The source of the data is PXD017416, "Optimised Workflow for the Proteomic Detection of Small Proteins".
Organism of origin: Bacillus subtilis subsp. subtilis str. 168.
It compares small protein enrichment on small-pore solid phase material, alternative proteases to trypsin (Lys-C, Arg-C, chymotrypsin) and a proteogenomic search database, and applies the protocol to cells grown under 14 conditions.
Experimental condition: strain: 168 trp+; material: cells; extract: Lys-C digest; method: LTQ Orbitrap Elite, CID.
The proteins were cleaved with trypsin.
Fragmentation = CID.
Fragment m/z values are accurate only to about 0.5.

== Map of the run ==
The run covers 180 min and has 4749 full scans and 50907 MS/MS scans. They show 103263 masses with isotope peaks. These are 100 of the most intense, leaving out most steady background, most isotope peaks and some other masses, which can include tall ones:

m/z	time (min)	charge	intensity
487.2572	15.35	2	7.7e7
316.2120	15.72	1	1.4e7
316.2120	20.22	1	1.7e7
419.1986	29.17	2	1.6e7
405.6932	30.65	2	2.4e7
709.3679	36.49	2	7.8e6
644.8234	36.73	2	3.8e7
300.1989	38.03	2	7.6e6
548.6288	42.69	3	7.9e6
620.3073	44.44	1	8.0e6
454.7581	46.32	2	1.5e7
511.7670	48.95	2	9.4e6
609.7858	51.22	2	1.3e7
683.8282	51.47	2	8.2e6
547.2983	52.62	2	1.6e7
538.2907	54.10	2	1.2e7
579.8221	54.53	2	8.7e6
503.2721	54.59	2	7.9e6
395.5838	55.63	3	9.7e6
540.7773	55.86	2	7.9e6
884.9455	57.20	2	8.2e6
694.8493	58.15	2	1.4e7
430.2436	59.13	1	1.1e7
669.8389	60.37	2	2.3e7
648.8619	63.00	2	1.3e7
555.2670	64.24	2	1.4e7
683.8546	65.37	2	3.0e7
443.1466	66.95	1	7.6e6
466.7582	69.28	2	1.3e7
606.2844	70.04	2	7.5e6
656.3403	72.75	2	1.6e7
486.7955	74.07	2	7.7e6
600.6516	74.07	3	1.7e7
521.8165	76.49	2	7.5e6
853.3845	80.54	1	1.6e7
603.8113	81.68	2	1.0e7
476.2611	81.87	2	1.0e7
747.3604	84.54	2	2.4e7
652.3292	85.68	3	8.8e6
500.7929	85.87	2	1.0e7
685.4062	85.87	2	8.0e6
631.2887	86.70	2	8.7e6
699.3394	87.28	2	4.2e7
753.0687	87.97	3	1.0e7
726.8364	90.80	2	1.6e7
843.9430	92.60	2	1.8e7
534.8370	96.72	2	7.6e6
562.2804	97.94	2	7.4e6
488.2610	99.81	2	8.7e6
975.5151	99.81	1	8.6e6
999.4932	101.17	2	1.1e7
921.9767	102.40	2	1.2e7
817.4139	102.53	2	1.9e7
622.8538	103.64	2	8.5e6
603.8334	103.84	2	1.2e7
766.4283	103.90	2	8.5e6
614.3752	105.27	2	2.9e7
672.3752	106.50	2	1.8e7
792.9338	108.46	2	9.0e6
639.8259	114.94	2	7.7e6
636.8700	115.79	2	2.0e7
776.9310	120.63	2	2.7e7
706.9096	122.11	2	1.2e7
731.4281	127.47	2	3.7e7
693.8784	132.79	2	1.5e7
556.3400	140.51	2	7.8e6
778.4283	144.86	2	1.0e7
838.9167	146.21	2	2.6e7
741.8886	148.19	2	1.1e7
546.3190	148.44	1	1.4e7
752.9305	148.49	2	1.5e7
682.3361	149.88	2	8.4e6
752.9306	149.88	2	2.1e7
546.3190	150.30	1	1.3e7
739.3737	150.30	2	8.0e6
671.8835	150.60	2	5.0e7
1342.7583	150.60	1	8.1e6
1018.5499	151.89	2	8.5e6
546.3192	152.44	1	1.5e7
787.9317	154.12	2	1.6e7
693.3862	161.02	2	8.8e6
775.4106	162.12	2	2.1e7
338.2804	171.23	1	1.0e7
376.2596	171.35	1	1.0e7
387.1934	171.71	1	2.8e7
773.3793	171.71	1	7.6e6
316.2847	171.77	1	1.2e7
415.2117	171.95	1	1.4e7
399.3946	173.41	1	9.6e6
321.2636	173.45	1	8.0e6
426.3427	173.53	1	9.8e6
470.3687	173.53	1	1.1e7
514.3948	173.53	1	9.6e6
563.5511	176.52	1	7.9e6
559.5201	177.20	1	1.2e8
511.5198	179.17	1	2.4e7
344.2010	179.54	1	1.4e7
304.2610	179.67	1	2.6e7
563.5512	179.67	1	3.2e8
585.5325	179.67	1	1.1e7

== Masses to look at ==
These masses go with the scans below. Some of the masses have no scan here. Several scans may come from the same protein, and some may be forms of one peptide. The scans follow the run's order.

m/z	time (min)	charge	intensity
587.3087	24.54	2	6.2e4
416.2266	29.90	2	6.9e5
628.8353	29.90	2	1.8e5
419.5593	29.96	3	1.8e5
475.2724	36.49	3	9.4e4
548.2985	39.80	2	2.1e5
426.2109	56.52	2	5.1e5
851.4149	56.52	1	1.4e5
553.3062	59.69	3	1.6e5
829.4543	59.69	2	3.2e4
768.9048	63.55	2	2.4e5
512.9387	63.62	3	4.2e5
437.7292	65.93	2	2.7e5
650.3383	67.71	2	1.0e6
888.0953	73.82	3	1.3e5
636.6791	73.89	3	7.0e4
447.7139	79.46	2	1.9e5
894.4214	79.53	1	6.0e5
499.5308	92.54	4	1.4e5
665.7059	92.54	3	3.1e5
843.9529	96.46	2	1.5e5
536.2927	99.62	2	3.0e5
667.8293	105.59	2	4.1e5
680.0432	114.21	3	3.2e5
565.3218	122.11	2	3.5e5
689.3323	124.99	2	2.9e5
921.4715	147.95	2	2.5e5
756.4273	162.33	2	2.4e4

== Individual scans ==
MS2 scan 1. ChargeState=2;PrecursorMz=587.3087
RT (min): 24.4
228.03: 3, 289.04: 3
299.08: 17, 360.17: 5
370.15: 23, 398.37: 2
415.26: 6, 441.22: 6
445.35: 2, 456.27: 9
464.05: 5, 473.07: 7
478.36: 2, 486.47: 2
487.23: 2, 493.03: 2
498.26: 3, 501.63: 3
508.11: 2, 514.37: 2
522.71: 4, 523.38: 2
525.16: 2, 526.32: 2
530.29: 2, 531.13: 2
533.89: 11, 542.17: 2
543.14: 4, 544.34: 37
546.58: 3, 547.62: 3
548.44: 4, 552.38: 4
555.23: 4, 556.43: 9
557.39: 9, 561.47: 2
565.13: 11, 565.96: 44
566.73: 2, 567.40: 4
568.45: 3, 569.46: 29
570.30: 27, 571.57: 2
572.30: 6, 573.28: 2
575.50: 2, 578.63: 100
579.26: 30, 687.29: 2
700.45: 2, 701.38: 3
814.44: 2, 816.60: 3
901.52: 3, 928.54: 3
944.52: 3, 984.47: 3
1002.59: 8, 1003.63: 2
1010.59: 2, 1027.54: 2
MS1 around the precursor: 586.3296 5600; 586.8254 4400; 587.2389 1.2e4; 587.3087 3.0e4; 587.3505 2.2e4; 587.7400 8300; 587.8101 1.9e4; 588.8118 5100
Labelled peaks: 360.17: y3 +NVK; 816.60: y7; 1002.59: y8 +W; 415.26: b3 +K[Carbamyl]WG; 544.34: b4 +E; 700.45: b5 +R; 814.44: b6 +N; 928.54: b7 +N; 1027.54: b8 +V; 984.47: y8-H2O; 398.37: b3-NH3; 526.32: b4-H2O; 578.63: prec-H2O++; 579.26: prec-NH3++; 1003.63: y8 isotope
Proposed peptides:
#1 K[Carbamyl]WGERNNVK (0.70)
#2 [Carbamyl]-KWGERNNVK (0.20)
Same sequence; the site is what is uncertain.
Protein: Uncharacterized isochorismatase family protein YrdC (yrdC, O07081)

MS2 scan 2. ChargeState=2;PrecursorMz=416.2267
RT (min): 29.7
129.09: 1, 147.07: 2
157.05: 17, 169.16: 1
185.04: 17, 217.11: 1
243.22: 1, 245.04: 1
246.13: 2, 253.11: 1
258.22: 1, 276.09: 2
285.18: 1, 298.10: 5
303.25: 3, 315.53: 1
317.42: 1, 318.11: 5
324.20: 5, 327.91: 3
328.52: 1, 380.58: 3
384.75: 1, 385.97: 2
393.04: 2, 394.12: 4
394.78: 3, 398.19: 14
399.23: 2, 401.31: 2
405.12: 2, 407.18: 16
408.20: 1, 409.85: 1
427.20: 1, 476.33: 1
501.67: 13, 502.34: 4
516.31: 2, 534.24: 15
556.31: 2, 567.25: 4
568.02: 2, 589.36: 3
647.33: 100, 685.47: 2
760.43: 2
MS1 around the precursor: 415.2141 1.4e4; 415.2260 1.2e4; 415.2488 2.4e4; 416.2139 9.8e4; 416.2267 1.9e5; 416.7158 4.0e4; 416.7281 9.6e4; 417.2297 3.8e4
Labelled peaks: 276.09: y2 +EK; 405.12: y3 +E; 534.24: y4 +E; 647.33: y5 +L; 324.20: y5++; 760.43: y6 +L; 380.58: y6++; 185.04: b2 +AL; 298.10: b3 +L; 556.31: b5 +EE; 157.05: a2; 407.18: prec-H2O++
Proposed peptides:
#1 ALLEEEK (0.99)
Protein: Aspartate aminotransferase (aspB, P53001)

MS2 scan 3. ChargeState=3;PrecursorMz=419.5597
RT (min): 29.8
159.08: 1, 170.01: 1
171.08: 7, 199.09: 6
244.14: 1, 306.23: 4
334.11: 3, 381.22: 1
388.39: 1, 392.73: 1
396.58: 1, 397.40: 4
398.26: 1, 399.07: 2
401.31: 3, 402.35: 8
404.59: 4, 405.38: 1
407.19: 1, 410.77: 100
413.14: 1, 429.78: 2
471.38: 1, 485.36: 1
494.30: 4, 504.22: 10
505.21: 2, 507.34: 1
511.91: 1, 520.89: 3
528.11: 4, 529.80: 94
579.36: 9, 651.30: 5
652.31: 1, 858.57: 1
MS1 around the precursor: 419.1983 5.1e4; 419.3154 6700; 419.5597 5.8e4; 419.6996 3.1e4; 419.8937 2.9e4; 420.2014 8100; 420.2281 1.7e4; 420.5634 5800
Labelled peaks: 401.31: y7++; 529.80: y10++ +AEG; 579.36: y11++ +V; 199.09: b2 +VV; 520.89: y10-H2O++; 171.08: a2
Proposed peptides:
#1 VVAEGGSYLHPK (0.99)
Protein: Transcriptional regulatory protein DegU (degU, P13800)

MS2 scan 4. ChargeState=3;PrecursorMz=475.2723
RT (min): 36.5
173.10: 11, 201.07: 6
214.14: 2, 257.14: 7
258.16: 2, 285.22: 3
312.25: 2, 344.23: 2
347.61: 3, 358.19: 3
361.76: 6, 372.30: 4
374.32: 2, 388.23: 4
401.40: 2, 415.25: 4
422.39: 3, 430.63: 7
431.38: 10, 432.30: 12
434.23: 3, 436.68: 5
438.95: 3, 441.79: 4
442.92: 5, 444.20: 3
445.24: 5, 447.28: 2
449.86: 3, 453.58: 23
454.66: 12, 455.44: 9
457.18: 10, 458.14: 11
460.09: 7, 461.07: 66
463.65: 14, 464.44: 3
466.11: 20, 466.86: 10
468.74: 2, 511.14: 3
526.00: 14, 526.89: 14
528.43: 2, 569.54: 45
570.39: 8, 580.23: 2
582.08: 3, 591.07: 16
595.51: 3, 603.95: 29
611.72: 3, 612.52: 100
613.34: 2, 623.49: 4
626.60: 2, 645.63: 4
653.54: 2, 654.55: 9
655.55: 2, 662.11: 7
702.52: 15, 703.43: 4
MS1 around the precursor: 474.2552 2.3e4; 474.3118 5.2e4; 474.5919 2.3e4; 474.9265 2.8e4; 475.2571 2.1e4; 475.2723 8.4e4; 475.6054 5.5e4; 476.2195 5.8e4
Labelled peaks: 388.23: y3 +LQK; 702.52: y6 +SNI; 612.52: y10++; 201.07: b2 +TV; 372.30: b3 +K[Carbamyl]; 461.07: y8-H2O++; 173.10: a2; 344.23: a3; 453.58: b8-H2O++ or b8-NH3++; 703.43: y6 isotope
Proposed peptides:
#1 TVK[Carbamyl]NHVSNILQK (0.70)
#2 [Carbamyl]-TVKNHVSNILQK (0.15)
Same sequence; the site is what is uncertain.
Protein: Transcriptional regulatory protein DegU (degU, P13800)

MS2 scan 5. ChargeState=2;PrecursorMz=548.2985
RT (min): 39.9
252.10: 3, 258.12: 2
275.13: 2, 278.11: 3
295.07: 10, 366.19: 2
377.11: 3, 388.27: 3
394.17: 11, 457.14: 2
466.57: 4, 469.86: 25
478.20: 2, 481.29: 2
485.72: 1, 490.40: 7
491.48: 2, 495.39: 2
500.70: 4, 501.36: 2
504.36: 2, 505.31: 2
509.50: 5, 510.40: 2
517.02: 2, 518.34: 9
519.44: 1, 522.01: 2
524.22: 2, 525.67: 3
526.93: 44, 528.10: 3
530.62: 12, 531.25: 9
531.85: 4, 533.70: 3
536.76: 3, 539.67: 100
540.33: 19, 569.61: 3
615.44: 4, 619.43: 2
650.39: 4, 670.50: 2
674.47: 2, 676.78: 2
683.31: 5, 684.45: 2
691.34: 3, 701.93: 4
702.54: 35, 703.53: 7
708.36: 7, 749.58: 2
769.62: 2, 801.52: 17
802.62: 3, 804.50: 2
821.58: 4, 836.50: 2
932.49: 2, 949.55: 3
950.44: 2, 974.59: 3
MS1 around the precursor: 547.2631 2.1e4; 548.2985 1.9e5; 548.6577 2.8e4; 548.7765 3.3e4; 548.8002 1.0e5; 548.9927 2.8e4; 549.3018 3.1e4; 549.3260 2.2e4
Labelled peaks: 388.27: y3 +LQK; 501.36: y4 +I; 615.44: y5 +N; 702.54: y6 +S; 801.52: y7 +V; 469.86: y8++ +H; 295.07: b2 +[Carbamyl]-NH; 394.17: b3 +V; 708.36: b6 +SNI; 821.58: b7 +L; 949.55: b8 +Q; 258.12: y2-NH3; 278.11: b2-NH3; 377.11: b3-NH3; 691.34: b6-NH3; 539.67: prec-H2O++; 703.53: y6 isotope; 802.62: y7 isotope; 950.44: b8 isotope
Proposed peptides:
#1 [Carbamyl]-NHVSNILQK (0.85)
Protein: Transcriptional regulatory protein DegU (degU, P13800)

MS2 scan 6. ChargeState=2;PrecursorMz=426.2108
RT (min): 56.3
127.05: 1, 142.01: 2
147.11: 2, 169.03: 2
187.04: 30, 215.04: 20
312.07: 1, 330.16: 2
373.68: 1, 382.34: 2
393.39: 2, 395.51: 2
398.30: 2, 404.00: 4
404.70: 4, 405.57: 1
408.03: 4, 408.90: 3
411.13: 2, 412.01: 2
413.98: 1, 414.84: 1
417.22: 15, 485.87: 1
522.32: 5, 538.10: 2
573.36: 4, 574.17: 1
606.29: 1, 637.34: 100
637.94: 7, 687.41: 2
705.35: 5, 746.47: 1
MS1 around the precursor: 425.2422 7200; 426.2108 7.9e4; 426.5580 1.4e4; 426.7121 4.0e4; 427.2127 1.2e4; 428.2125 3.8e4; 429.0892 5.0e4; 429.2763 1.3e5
Labelled peaks: 147.11: y1 +K; 393.39: y3 +FV; 522.32: y4 +E; 637.34: y5 +D; 215.04: b2 +DV; 606.29: b5 +DEF; 705.35: b6 +V; 687.41: b6-H2O; 187.04: a2; 417.22: prec-H2O++
Proposed peptides:
#1 DVDEFVK (0.99)
Protein: Aspartate aminotransferase (aspB, P53001)

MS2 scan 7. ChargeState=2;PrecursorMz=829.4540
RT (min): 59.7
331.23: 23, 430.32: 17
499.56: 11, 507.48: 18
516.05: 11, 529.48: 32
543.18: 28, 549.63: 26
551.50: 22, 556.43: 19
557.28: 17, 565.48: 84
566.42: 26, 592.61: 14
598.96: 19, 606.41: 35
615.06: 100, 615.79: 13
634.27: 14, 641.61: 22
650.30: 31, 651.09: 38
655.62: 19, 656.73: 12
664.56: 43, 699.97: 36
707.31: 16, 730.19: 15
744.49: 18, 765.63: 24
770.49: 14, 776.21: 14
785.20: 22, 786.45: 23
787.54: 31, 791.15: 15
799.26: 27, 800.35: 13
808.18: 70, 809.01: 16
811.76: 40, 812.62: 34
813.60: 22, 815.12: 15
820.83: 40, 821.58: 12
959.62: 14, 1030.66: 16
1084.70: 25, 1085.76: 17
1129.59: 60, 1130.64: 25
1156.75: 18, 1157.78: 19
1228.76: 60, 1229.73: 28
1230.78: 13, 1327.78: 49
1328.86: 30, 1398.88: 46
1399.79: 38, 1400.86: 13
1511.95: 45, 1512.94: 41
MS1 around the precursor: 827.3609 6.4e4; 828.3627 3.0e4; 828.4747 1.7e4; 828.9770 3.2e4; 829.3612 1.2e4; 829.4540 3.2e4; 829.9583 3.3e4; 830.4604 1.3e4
Labelled peaks: 331.23: y3 +AIK; 430.32: y4 +V; 529.48: y5 +V; 1084.70: y10; 543.18: y10++; 707.31: y13++ +VND; 959.62: b8; 1030.66: b9 +A; 516.05: b9++; 1129.59: b10 +V; 565.48: b10++; 1228.76: b11 +V; 615.06: b11++; 1327.78: b12 +V; 664.56: b12++; 1398.88: b13 +A; 699.97: b13++; 1511.95: b14 +I; 556.43: b5-H2O; 820.83: prec-H2O++; 1085.76: y10 isotope; 1130.64: b10 isotope; 1229.73: b11 isotope; 1328.86: b12 isotope; 1399.79: b13 isotope; 1512.94: b14 isotope
Proposed peptides:
#1 MNVNDRTQAVVVAIK (0.99)
Protein: Transcriptional regulatory protein DegU (degU, P13800)

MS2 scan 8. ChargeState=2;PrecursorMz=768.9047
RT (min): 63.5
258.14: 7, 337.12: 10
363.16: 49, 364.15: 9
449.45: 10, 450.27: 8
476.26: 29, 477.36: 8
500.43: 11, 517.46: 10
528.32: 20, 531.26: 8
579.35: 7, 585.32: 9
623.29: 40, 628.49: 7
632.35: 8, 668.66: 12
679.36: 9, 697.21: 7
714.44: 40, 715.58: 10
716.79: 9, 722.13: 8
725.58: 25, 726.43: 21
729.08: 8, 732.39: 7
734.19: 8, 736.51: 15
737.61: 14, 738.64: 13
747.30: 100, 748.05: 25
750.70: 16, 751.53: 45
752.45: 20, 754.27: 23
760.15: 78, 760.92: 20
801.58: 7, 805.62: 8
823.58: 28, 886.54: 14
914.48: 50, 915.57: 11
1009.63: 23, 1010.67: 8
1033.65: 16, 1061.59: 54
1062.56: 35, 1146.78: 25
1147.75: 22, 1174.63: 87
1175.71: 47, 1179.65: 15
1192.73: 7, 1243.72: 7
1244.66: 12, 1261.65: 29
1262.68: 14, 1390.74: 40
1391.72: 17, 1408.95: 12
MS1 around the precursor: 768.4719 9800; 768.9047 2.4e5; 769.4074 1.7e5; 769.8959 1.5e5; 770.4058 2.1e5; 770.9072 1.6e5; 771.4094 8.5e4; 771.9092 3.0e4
Labelled peaks: 363.16: y3 +SEK; 476.26: y4 +I; 623.29: y5 +F; 736.51: y6 +L; 823.58: y7 +S; 1009.63: y9 +GE; 1179.65: y11 +GI; 668.66: y12++ +R; 725.58: y13++ +N; 528.32: b5; 585.32: b6 +G; 714.44: b7 +E; 801.58: b8 +S; 914.48: b9 +L; 1061.59: b10 +F; 531.26: b10++; 1174.63: b11 +I; 1261.65: b12 +S; 1390.74: b13 +E; 258.14: y2-H2O; 805.62: y7-H2O; 697.21: b7-NH3; 1243.72: b12-H2O; 1244.66: b12-NH3; 886.54: a9; 760.15: prec-H2O++; 364.15: y3 isotope; 477.36: y4 isotope; 715.58: b7 isotope; 915.57: b9 isotope; 1010.67: y9 isotope; 1062.56: b10 isotope; 1175.71: b11 isotope; 1262.68: b12 isotope; 1391.72: b13 isotope
Proposed peptides:
#1 SNRGIGESLFISEK (0.99)
Protein: Transcriptional regulatory protein DegU (degU, P13800)

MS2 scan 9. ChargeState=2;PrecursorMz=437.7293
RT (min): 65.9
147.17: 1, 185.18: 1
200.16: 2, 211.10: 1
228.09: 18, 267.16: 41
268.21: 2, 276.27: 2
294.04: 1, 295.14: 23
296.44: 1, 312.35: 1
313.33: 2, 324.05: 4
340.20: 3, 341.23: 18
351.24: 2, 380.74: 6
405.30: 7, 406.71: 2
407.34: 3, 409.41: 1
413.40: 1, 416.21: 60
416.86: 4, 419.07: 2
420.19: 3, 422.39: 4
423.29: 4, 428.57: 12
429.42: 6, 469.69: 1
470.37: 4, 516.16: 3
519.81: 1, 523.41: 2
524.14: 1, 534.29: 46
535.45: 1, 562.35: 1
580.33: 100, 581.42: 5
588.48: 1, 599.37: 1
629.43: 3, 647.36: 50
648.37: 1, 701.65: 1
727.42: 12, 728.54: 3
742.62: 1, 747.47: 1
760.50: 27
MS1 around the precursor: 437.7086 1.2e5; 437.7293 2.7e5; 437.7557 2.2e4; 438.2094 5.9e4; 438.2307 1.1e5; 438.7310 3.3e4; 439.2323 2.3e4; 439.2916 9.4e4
Against scan 2, this peptide measures about 43.01 Da heavier. The peaks in common include scan 2's y3, y4, y5, y6 and y6++. Shifted by that mass: that scan's b2 to 228.09, b3 to 341.23.
Labelled peaks: 405.30: y3 +EEK; 534.29: y4 +E; 647.36: y5 +L; 760.50: y6 +L; 380.74: y6++; 228.09: b2 +[Carbamyl]-AL; 341.23: b3 +L; 470.37: b4 +E; 629.43: y5-H2O; 200.16: a2; 428.57: prec-H2O++; 535.45: y4 isotope; 648.37: y5 isotope
Proposed peptides:
#1 [Carbamyl]-ALLEEEK (0.80)
Protein: Aspartate aminotransferase (aspB, P53001), if the peptide is right

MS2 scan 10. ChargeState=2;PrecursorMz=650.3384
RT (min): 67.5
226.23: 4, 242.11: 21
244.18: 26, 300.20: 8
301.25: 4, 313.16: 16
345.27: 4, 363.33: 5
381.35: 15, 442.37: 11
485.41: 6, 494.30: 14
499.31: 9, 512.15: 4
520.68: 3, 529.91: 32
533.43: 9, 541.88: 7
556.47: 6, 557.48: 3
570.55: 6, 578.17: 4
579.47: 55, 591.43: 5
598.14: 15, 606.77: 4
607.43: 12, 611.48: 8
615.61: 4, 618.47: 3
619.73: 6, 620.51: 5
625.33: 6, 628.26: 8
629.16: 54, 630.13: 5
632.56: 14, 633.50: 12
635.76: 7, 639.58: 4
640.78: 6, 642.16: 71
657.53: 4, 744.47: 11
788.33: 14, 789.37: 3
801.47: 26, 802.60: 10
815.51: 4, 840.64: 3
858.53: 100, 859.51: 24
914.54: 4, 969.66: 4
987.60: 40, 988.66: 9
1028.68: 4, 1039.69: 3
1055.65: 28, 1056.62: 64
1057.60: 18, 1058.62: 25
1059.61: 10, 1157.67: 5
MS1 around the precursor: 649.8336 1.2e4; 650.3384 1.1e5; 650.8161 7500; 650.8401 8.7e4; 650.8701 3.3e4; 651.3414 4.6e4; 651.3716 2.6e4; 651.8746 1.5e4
Compared with scan 3, this peptide measures about 43.00 Da heavier. Shared peaks include that scan's y10++ and y11++. Shifted by that mass: scan 3's b2 to 242.11.
Labelled peaks: 244.18: y2 +PK; 381.35: y3 +H; 657.53: y5 +YL; 744.47: y6 +S; 801.47: y7 +G; 858.53: y8 +G; 987.60: y9 +E; 1058.62: y10 +A; 529.91: y10++; 1157.67: y11 +V; 579.47: y11++; 242.11: b2 +[Carbamyl]-VV; 313.16: b3 +A; 442.37: b4 +E; 499.31: b5 +G; 556.47: b6 +G; 1056.62: b10; 226.23: y2-H2O; 363.33: y3-H2O; 840.64: y8-H2O; 969.66: y9-H2O; 625.33: b7-H2O; 788.33: b8-H2O; 1028.68: a10; 494.30: y4 or y9++; 789.37: b8-H2O isotope; 802.60: y7 isotope; 859.51: y8 isotope; 988.66: y9 isotope; 1057.60: b10 isotope; 1059.61: y10 isotope
Proposed peptides:
#1 [Carbamyl]-VVAEGGSYLHPK (0.90)
Protein: Transcriptional regulatory protein DegU (degU, P13800)

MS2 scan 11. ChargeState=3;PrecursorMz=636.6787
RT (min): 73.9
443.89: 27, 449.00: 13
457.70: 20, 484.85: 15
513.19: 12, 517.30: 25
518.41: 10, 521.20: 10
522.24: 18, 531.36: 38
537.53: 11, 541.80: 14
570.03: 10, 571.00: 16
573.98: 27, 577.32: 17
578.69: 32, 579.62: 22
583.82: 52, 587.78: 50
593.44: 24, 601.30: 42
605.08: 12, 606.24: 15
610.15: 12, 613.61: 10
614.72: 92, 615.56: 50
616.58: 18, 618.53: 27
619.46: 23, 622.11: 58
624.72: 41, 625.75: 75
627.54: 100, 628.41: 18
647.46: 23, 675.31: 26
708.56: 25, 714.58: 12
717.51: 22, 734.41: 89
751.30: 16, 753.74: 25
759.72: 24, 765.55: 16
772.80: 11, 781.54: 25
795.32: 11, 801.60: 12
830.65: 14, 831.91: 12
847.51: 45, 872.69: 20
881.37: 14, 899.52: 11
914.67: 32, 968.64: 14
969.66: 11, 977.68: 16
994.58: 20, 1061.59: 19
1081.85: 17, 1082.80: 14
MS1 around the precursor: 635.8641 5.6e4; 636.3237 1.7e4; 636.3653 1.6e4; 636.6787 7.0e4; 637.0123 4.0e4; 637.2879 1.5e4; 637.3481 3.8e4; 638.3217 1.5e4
Relative to scan 8, this peptide measures about 371.22 Da heavier. Recurring here: scan 8's b9, b10 and b10++. Moved by the same mass: scan 8's y3 to 734.41 (y6 here), y4 to 847.51 (y7 here), y5 to 994.58 (y8 here).
Labelled peaks: 647.46: y5; 734.41: y6 +S; 847.51: y7 +I; 994.58: y8 +F; 914.67: b9; 457.70: b9++; 1061.59: b10 +F; 531.36: b10++; 587.78: b11++ +I; 781.54: b14++ +SEK[Carbamyl]; 831.91: b15++ +T
Proposed peptides:
#1 SNRGIGESLFISEK[Carbamyl]TVK (0.90)
Protein: Transcriptional regulatory protein DegU (degU, P13800)

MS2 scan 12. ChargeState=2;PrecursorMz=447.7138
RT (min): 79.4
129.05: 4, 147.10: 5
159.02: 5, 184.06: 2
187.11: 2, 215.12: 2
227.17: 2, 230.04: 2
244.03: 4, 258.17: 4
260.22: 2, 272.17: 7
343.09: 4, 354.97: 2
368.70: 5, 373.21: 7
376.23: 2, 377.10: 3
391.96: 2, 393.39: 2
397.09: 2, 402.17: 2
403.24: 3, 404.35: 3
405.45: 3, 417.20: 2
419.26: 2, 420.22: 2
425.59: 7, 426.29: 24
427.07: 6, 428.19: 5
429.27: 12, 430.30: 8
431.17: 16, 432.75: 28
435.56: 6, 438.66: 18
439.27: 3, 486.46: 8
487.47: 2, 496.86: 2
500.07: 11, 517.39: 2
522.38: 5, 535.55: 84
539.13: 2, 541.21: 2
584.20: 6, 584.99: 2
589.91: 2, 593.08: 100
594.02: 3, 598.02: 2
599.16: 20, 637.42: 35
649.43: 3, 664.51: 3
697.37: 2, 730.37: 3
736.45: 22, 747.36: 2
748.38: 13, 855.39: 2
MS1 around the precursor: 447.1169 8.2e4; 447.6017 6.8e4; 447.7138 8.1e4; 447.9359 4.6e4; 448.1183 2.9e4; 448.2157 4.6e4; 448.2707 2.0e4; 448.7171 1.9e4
Relative to scan 6, this peptide measures about 43.01 Da heavier. Recurring here: scan 6's y1, y3, y4 and y5. Moved by the same mass: scan 6's b2 to 258.17, b5 to 649.43, b6 to 748.38.
Labelled peaks: 147.10: y1 +K; 393.39: y3 +FV; 522.38: y4 +E; 637.42: y5 +D; 736.45: y6 +V; 159.02: b1 +[Carbamyl]-D; 258.17: b2 +V; 373.21: b3 +D; 649.43: b5 +EF; 748.38: b6 +V; 730.37: b6-H2O; 438.66: prec-H2O++
Proposed peptides:
#1 [Carbamyl]-DVDEFVK (0.85)
Protein: Aspartate aminotransferase (aspB, P53001)

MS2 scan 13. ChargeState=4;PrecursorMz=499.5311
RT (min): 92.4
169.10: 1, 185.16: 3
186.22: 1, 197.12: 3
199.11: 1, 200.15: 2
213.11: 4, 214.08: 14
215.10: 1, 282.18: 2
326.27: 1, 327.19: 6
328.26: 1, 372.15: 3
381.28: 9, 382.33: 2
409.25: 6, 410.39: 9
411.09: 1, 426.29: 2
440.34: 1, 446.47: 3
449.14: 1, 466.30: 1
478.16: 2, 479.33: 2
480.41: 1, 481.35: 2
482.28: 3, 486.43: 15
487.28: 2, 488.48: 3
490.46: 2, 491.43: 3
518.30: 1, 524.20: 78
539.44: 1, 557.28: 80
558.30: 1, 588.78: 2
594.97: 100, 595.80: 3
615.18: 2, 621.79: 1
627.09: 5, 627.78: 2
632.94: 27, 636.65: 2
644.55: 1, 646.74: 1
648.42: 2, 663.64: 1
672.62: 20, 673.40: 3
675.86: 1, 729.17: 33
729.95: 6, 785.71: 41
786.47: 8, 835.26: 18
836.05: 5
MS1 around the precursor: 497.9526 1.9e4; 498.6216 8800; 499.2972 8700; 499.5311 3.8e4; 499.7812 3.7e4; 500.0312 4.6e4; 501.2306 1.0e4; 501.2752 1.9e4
Labelled peaks: 410.39: y10+++; 672.62: y11++ +D; 729.17: y12++ +I; 486.43: y12+++; 785.71: y13++ +I; 524.20: y13+++; 835.26: y14++ +V; 594.97: y15+++ +I; 632.94: y16+++ +N; 214.08: b2 +VN; 327.19: b3 +I; 197.12: b2-NH3; 409.25: b4-NH3; 557.28: y9++ or y14+++
Proposed peptides:
#1 VNIVIIDDHQLFREGVK (0.99)
Protein: Transcriptional regulatory protein DegU (degU, P13800)

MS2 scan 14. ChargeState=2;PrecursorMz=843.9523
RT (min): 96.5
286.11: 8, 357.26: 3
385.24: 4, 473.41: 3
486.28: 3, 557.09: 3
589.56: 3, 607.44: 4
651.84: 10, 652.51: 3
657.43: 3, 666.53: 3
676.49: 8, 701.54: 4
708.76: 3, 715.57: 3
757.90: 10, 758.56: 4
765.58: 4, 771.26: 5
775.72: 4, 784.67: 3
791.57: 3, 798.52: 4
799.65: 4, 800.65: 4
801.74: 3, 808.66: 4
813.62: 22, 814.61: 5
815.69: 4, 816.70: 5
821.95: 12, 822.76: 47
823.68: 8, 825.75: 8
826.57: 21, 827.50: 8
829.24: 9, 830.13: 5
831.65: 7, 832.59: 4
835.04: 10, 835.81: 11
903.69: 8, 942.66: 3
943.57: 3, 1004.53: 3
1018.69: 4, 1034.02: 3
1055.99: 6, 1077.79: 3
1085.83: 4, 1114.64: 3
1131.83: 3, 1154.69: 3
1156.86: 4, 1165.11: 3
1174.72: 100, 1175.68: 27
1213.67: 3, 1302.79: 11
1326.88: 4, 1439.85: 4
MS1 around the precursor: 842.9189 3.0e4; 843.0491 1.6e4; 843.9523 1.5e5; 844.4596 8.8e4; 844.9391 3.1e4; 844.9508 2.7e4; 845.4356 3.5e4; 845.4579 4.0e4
Labelled peaks: 831.65: y7; 1174.72: y10 +PMD; 1302.79: y11 +K; 651.84: y11++; 701.54: y12++ +V; 757.90: y13++ +I; 286.11: b2 +[Carbamyl]-EI; 385.24: b3 +V; 1114.64: b9; 1213.67: b10 +V; 1326.88: b11 +I; 1439.85: b12 +I; 813.62: y7-H2O; 357.26: a3; 835.04: prec-H2O++; 832.59: y7 isotope; 1175.68: y10 isotope
Proposed peptides:
#1 [Carbamyl]-EIVKPMDEEVIITK (0.85)
Protein: Uncharacterized isochorismatase family protein YrdC (yrdC, O07081)

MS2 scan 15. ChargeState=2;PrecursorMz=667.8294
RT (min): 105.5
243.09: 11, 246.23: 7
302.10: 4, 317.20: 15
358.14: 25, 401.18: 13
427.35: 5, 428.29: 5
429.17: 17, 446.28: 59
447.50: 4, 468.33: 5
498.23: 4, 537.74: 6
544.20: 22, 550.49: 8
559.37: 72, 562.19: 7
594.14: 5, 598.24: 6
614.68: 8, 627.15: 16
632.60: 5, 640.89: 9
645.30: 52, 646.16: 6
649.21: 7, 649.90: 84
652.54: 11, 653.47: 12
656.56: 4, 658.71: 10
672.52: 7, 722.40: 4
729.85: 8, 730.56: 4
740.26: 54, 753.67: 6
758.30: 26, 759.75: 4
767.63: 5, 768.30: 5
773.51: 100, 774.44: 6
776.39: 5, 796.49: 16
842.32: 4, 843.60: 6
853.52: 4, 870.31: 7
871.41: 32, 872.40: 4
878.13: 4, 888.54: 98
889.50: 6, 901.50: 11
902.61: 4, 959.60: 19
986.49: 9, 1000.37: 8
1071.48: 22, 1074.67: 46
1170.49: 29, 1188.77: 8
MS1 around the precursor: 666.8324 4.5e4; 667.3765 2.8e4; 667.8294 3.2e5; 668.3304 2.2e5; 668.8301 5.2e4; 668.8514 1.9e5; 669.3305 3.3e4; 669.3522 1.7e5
Labelled peaks: 246.23: y2 +VK; 317.20: y3 +A; 446.28: y4 +E; 559.37: y5 +I; 672.52: y6 +L; 773.51: y7 +T; 888.54: y8 +D; 959.60: y9 +A; 1074.67: y10 +D; 562.19: b5; 776.39: b7 +TL; 428.29: y4-H2O; 243.09: b2-H2O; 358.14: b3-H2O; 429.17: b4-H2O; 544.20: b5-H2O; 645.30: b6-H2O; 758.30: b7-H2O; 871.41: b8-H2O; 1000.37: b9-H2O; 1071.48: b10-H2O; 1170.49: b11-H2O; 658.71: prec-H2O++; 646.16: b6-H2O isotope; 774.44: y7 isotope; 872.40: b8-H2O isotope
Proposed peptides:
#1 EMDADTLIEAVK (0.99)
Protein: Transcriptional regulatory protein DegU (degU, P13800)

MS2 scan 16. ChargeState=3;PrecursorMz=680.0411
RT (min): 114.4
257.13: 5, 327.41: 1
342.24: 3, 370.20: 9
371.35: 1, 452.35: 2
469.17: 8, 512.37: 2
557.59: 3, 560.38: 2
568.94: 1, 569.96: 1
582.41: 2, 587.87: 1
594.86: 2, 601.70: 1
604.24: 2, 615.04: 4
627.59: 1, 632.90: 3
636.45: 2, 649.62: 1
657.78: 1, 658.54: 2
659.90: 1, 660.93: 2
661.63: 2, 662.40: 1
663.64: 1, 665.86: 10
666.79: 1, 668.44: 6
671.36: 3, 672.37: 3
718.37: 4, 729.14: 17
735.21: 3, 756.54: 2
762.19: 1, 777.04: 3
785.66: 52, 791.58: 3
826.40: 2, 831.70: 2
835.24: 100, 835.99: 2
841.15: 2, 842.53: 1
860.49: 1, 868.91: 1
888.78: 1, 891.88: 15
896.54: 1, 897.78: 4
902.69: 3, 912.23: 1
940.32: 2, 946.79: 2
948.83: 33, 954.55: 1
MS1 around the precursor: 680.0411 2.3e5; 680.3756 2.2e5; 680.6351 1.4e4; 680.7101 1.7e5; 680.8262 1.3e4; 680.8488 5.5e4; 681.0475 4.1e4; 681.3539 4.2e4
Relative to scan 13, this peptide measures about 43.01 Da heavier. Shared peaks include that scan's y11++, y12++, y13++ and y14++. Moved by the same mass: scan 13's b2 to 257.13, b3 to 370.20.
Labelled peaks: 735.21: y6; 615.04: y10++; 672.37: y11++ +D; 729.14: y12++ +I; 785.66: y13++ +I; 835.24: y14++ +V; 891.88: y15++ +I; 948.83: y16++ +N; 257.13: b2 +[Carbamyl]-VN; 370.20: b3 +I; 469.17: b4 +V; 946.79: b16++; 718.37: y6-NH3; 342.24: a3; 371.35: b3 isotope
Proposed peptides:
#1 [Carbamyl]-VNIVIIDDHQLFREGVK (0.85)
Protein: Transcriptional regulatory protein DegU (degU, P13800)

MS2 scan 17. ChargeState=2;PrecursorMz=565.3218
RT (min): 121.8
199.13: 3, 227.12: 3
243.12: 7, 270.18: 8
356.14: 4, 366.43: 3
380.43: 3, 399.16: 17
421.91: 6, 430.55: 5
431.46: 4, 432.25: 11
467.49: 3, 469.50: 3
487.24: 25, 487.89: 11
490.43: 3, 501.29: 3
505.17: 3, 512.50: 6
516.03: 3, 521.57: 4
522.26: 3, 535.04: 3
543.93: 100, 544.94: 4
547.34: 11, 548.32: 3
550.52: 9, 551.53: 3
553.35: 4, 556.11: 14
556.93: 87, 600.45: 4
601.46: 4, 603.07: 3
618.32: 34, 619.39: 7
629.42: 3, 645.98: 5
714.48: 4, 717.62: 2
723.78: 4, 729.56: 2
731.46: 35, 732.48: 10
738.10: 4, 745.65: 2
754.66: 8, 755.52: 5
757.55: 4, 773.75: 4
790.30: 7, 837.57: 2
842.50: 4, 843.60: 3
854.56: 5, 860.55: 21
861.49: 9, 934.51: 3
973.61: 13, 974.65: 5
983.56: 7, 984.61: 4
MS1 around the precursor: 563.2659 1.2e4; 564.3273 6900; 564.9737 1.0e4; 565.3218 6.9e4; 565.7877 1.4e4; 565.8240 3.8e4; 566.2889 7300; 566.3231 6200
Labelled peaks: 432.25: y3 +REK; 618.32: y4 +W; 731.46: y5 +L; 860.55: y6 +E; 973.61: y7 +L; 487.24: y7++; 270.18: b2 +[Carbamyl]-IL; 399.16: b3 +E; 854.56: b6 +LWR; 983.56: b7 +E; 600.45: y4-H2O; 714.48: y5-NH3; 842.50: y6-H2O; 837.57: b6-NH3; 556.11: prec-H2O++; 619.39: y4 isotope; 732.48: y5 isotope; 861.49: y6 isotope; 974.65: y7 isotope; 984.61: b7 isotope
Proposed peptides:
#1 [Carbamyl]-ILELWREK (0.90)
Protein: Uncharacterized isochorismatase family protein YrdC (yrdC, O07081)

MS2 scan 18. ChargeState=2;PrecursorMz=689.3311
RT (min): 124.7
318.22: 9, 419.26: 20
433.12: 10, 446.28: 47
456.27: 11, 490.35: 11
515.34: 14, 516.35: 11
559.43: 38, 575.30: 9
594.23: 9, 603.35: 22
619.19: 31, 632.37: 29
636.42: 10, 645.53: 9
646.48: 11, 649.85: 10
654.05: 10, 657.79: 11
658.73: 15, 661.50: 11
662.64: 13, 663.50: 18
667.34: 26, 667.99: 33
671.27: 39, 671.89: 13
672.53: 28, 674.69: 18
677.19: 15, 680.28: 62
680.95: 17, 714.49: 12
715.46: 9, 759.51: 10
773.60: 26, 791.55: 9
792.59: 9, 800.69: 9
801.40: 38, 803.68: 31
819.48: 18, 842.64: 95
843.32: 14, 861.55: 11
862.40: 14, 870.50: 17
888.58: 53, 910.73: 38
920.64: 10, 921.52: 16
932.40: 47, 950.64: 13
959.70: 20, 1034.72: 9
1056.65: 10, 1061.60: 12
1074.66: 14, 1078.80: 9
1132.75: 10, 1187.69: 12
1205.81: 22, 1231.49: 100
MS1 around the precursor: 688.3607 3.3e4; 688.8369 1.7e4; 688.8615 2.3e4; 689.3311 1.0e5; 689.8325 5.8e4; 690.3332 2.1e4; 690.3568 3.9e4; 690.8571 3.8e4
Against scan 15, this peptide measures about 43.00 Da heavier. The peaks in common include that scan's y4, y5, y6, y7, y8, y9 and y10. Shifted by that mass: scan 15's b7 to 819.48.
Labelled peaks: 446.28: y4; 559.43: y5 +I; 672.53: y6 +L; 773.60: y7 +T; 888.58: y8 +D; 959.70: y9 +A; 1074.66: y10 +D; 1205.81: y11 +M; 603.35: y11++; 419.26: b3 +[Carbamyl]-EMD; 490.35: b4 +A; 819.48: b7 +DTL; 932.40: b8 +I; 1061.60: b9 +E; 1132.75: b10 +A; 1231.49: b11 +V; 1056.65: y10-H2O; 1187.69: y11-H2O; 801.40: b7-H2O; 680.28: prec-H2O++
Proposed peptides:
#1 [Carbamyl]-EMDADTLIEAVK (0.90)
Protein: Transcriptional regulatory protein DegU (degU, P13800)

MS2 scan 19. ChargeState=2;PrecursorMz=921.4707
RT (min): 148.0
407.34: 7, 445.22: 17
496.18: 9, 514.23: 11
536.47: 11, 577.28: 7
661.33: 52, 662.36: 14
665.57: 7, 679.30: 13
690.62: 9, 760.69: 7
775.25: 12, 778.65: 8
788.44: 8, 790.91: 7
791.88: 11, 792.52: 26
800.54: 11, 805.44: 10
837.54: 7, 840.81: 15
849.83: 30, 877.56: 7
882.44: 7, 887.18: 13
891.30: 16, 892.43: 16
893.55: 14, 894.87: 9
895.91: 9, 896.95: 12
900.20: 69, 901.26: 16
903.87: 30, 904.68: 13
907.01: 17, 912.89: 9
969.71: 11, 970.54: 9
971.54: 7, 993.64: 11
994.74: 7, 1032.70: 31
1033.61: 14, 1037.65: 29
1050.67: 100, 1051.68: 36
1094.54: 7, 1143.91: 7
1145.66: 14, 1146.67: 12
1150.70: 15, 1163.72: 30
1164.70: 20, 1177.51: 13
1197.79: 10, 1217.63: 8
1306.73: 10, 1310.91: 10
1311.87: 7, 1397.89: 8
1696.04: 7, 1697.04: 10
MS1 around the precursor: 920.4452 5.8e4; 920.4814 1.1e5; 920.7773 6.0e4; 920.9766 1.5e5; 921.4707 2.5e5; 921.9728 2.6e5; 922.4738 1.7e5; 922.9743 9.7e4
Labelled peaks: 407.34: y3 +FLK; 536.47: y4 +E; 665.57: y5 +E; 778.65: y6 +L; 892.43: y7 +N; 993.64: y8 +T; 1050.67: y9 +G; 1163.72: y10 +I; 1310.91: y11 +F; 1397.89: y12 +S; 849.83: y15++ +VNS; 445.22: b4; 679.30: b6 +SF; 792.52: b7 +I; 1177.51: b11; 1306.73: b12 +E; 1696.04: b15 +EFL; 760.69: y6-H2O; 1145.66: y10-H2O; 690.62: y12-H2O++; 790.91: y14-H2O++; 514.23: b5-H2O; 661.33: b6-H2O; 775.25: b7-NH3; 994.74: y8 isotope; 1051.68: y9 isotope; 1146.67: y10-H2O isotope; 1164.70: y10 isotope; 1311.87: y11 isotope
Proposed peptides:
#1 [Carbamyl]-TVNSSFIGTNLEEFLK (0.85)
Protein: Uncharacterized isochorismatase family protein YrdC (yrdC, O07081)

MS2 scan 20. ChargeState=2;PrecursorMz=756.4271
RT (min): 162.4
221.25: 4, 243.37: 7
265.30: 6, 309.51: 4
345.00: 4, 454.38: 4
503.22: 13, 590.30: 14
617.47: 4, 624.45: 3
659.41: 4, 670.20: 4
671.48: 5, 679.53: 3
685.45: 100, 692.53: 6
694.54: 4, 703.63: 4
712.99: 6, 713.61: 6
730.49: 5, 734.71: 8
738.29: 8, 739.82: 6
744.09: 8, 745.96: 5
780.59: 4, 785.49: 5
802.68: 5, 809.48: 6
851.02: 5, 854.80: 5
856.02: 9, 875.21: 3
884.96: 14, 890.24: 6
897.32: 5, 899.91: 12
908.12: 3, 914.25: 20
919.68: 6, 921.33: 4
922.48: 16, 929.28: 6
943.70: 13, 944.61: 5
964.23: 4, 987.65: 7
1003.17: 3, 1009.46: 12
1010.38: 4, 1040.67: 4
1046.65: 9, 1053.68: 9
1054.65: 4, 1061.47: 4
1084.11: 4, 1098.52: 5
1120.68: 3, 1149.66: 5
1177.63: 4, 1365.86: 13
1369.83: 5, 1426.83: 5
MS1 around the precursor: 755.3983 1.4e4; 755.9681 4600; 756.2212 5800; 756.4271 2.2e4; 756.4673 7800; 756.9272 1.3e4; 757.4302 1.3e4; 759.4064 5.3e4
Labelled peaks: 503.22: y4; 590.30: y5 +S; 1046.65: y9; 1369.83: y12 +PLL; 685.45: y12++; 809.48: b7; 922.48: b8 +L; 1009.46: b9 +S; 1365.86: b12 +WAV; 785.49: y7-NH3; 1177.63: b10-H2O; 1010.38: b9 isotope
Proposed peptides:
#1 [Carbamyl]-VPLLEDVLSWAVK (0.90)
Protein: Uncharacterized protein YqiK (yqiK, P54527)

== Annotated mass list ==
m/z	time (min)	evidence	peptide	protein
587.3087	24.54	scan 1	K[Carbamyl]WGERNNVK (site uncertain)	yrdC
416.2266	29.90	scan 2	ALLEEEK	aspB
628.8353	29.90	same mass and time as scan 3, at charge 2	VVAEGGSYLHPK	degU
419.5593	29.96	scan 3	VVAEGGSYLHPK	degU
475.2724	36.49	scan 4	TVK[Carbamyl]NHVSNILQK (site uncertain)	degU
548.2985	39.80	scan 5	[Carbamyl]-NHVSNILQK	degU
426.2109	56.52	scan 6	DVDEFVK	aspB
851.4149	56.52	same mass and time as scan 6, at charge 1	DVDEFVK	aspB
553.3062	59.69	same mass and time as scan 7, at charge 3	MNVNDRTQAVVVAIK	degU
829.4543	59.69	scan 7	MNVNDRTQAVVVAIK	degU
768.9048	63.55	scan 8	SNRGIGESLFISEK	degU
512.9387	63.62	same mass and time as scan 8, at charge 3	SNRGIGESLFISEK	degU
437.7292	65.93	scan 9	[Carbamyl]-ALLEEEK (uncertain)	aspB, if the peptide is right
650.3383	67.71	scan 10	[Carbamyl]-VVAEGGSYLHPK	degU
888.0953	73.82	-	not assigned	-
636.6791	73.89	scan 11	SNRGIGESLFISEK[Carbamyl]TVK	degU
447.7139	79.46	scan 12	[Carbamyl]-DVDEFVK	aspB
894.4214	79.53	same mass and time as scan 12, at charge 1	[Carbamyl]-DVDEFVK	aspB
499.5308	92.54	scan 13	VNIVIIDDHQLFREGVK	degU
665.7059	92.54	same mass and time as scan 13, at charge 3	VNIVIIDDHQLFREGVK	degU
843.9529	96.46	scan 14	[Carbamyl]-EIVKPMDEEVIITK	yrdC
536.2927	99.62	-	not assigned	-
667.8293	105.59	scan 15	EMDADTLIEAVK	degU
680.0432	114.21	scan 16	[Carbamyl]-VNIVIIDDHQLFREGVK	degU
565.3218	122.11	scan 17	[Carbamyl]-ILELWREK	yrdC
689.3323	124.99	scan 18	[Carbamyl]-EMDADTLIEAVK	degU
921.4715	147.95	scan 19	[Carbamyl]-TVNSSFIGTNLEEFLK	yrdC
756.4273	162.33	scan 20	[Carbamyl]-VPLLEDVLSWAVK	yqiK

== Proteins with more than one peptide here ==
- Scans 1, 14, 17 and 19: 4 peptides of Uncharacterized isochorismatase family protein YrdC (yrdC, O07081). These scans cover residues 20-28, 36-43 and 72-101 of its 187 residues.
- Scans 2, 6 and 12: 2 peptides of Aspartate aminotransferase (aspB, P53001). These scans cover residues 339-352 of its 393 residues. Scan 9 may belong here too.
- Scans 3, 4, 5, 7, 8, 10, 11, 13, 15, 16 and 18: 8 peptides of Transcriptional regulatory protein DegU (degU, P13800). These scans cover residues 4-20, 107-130 and 182-222 of its 229 residues.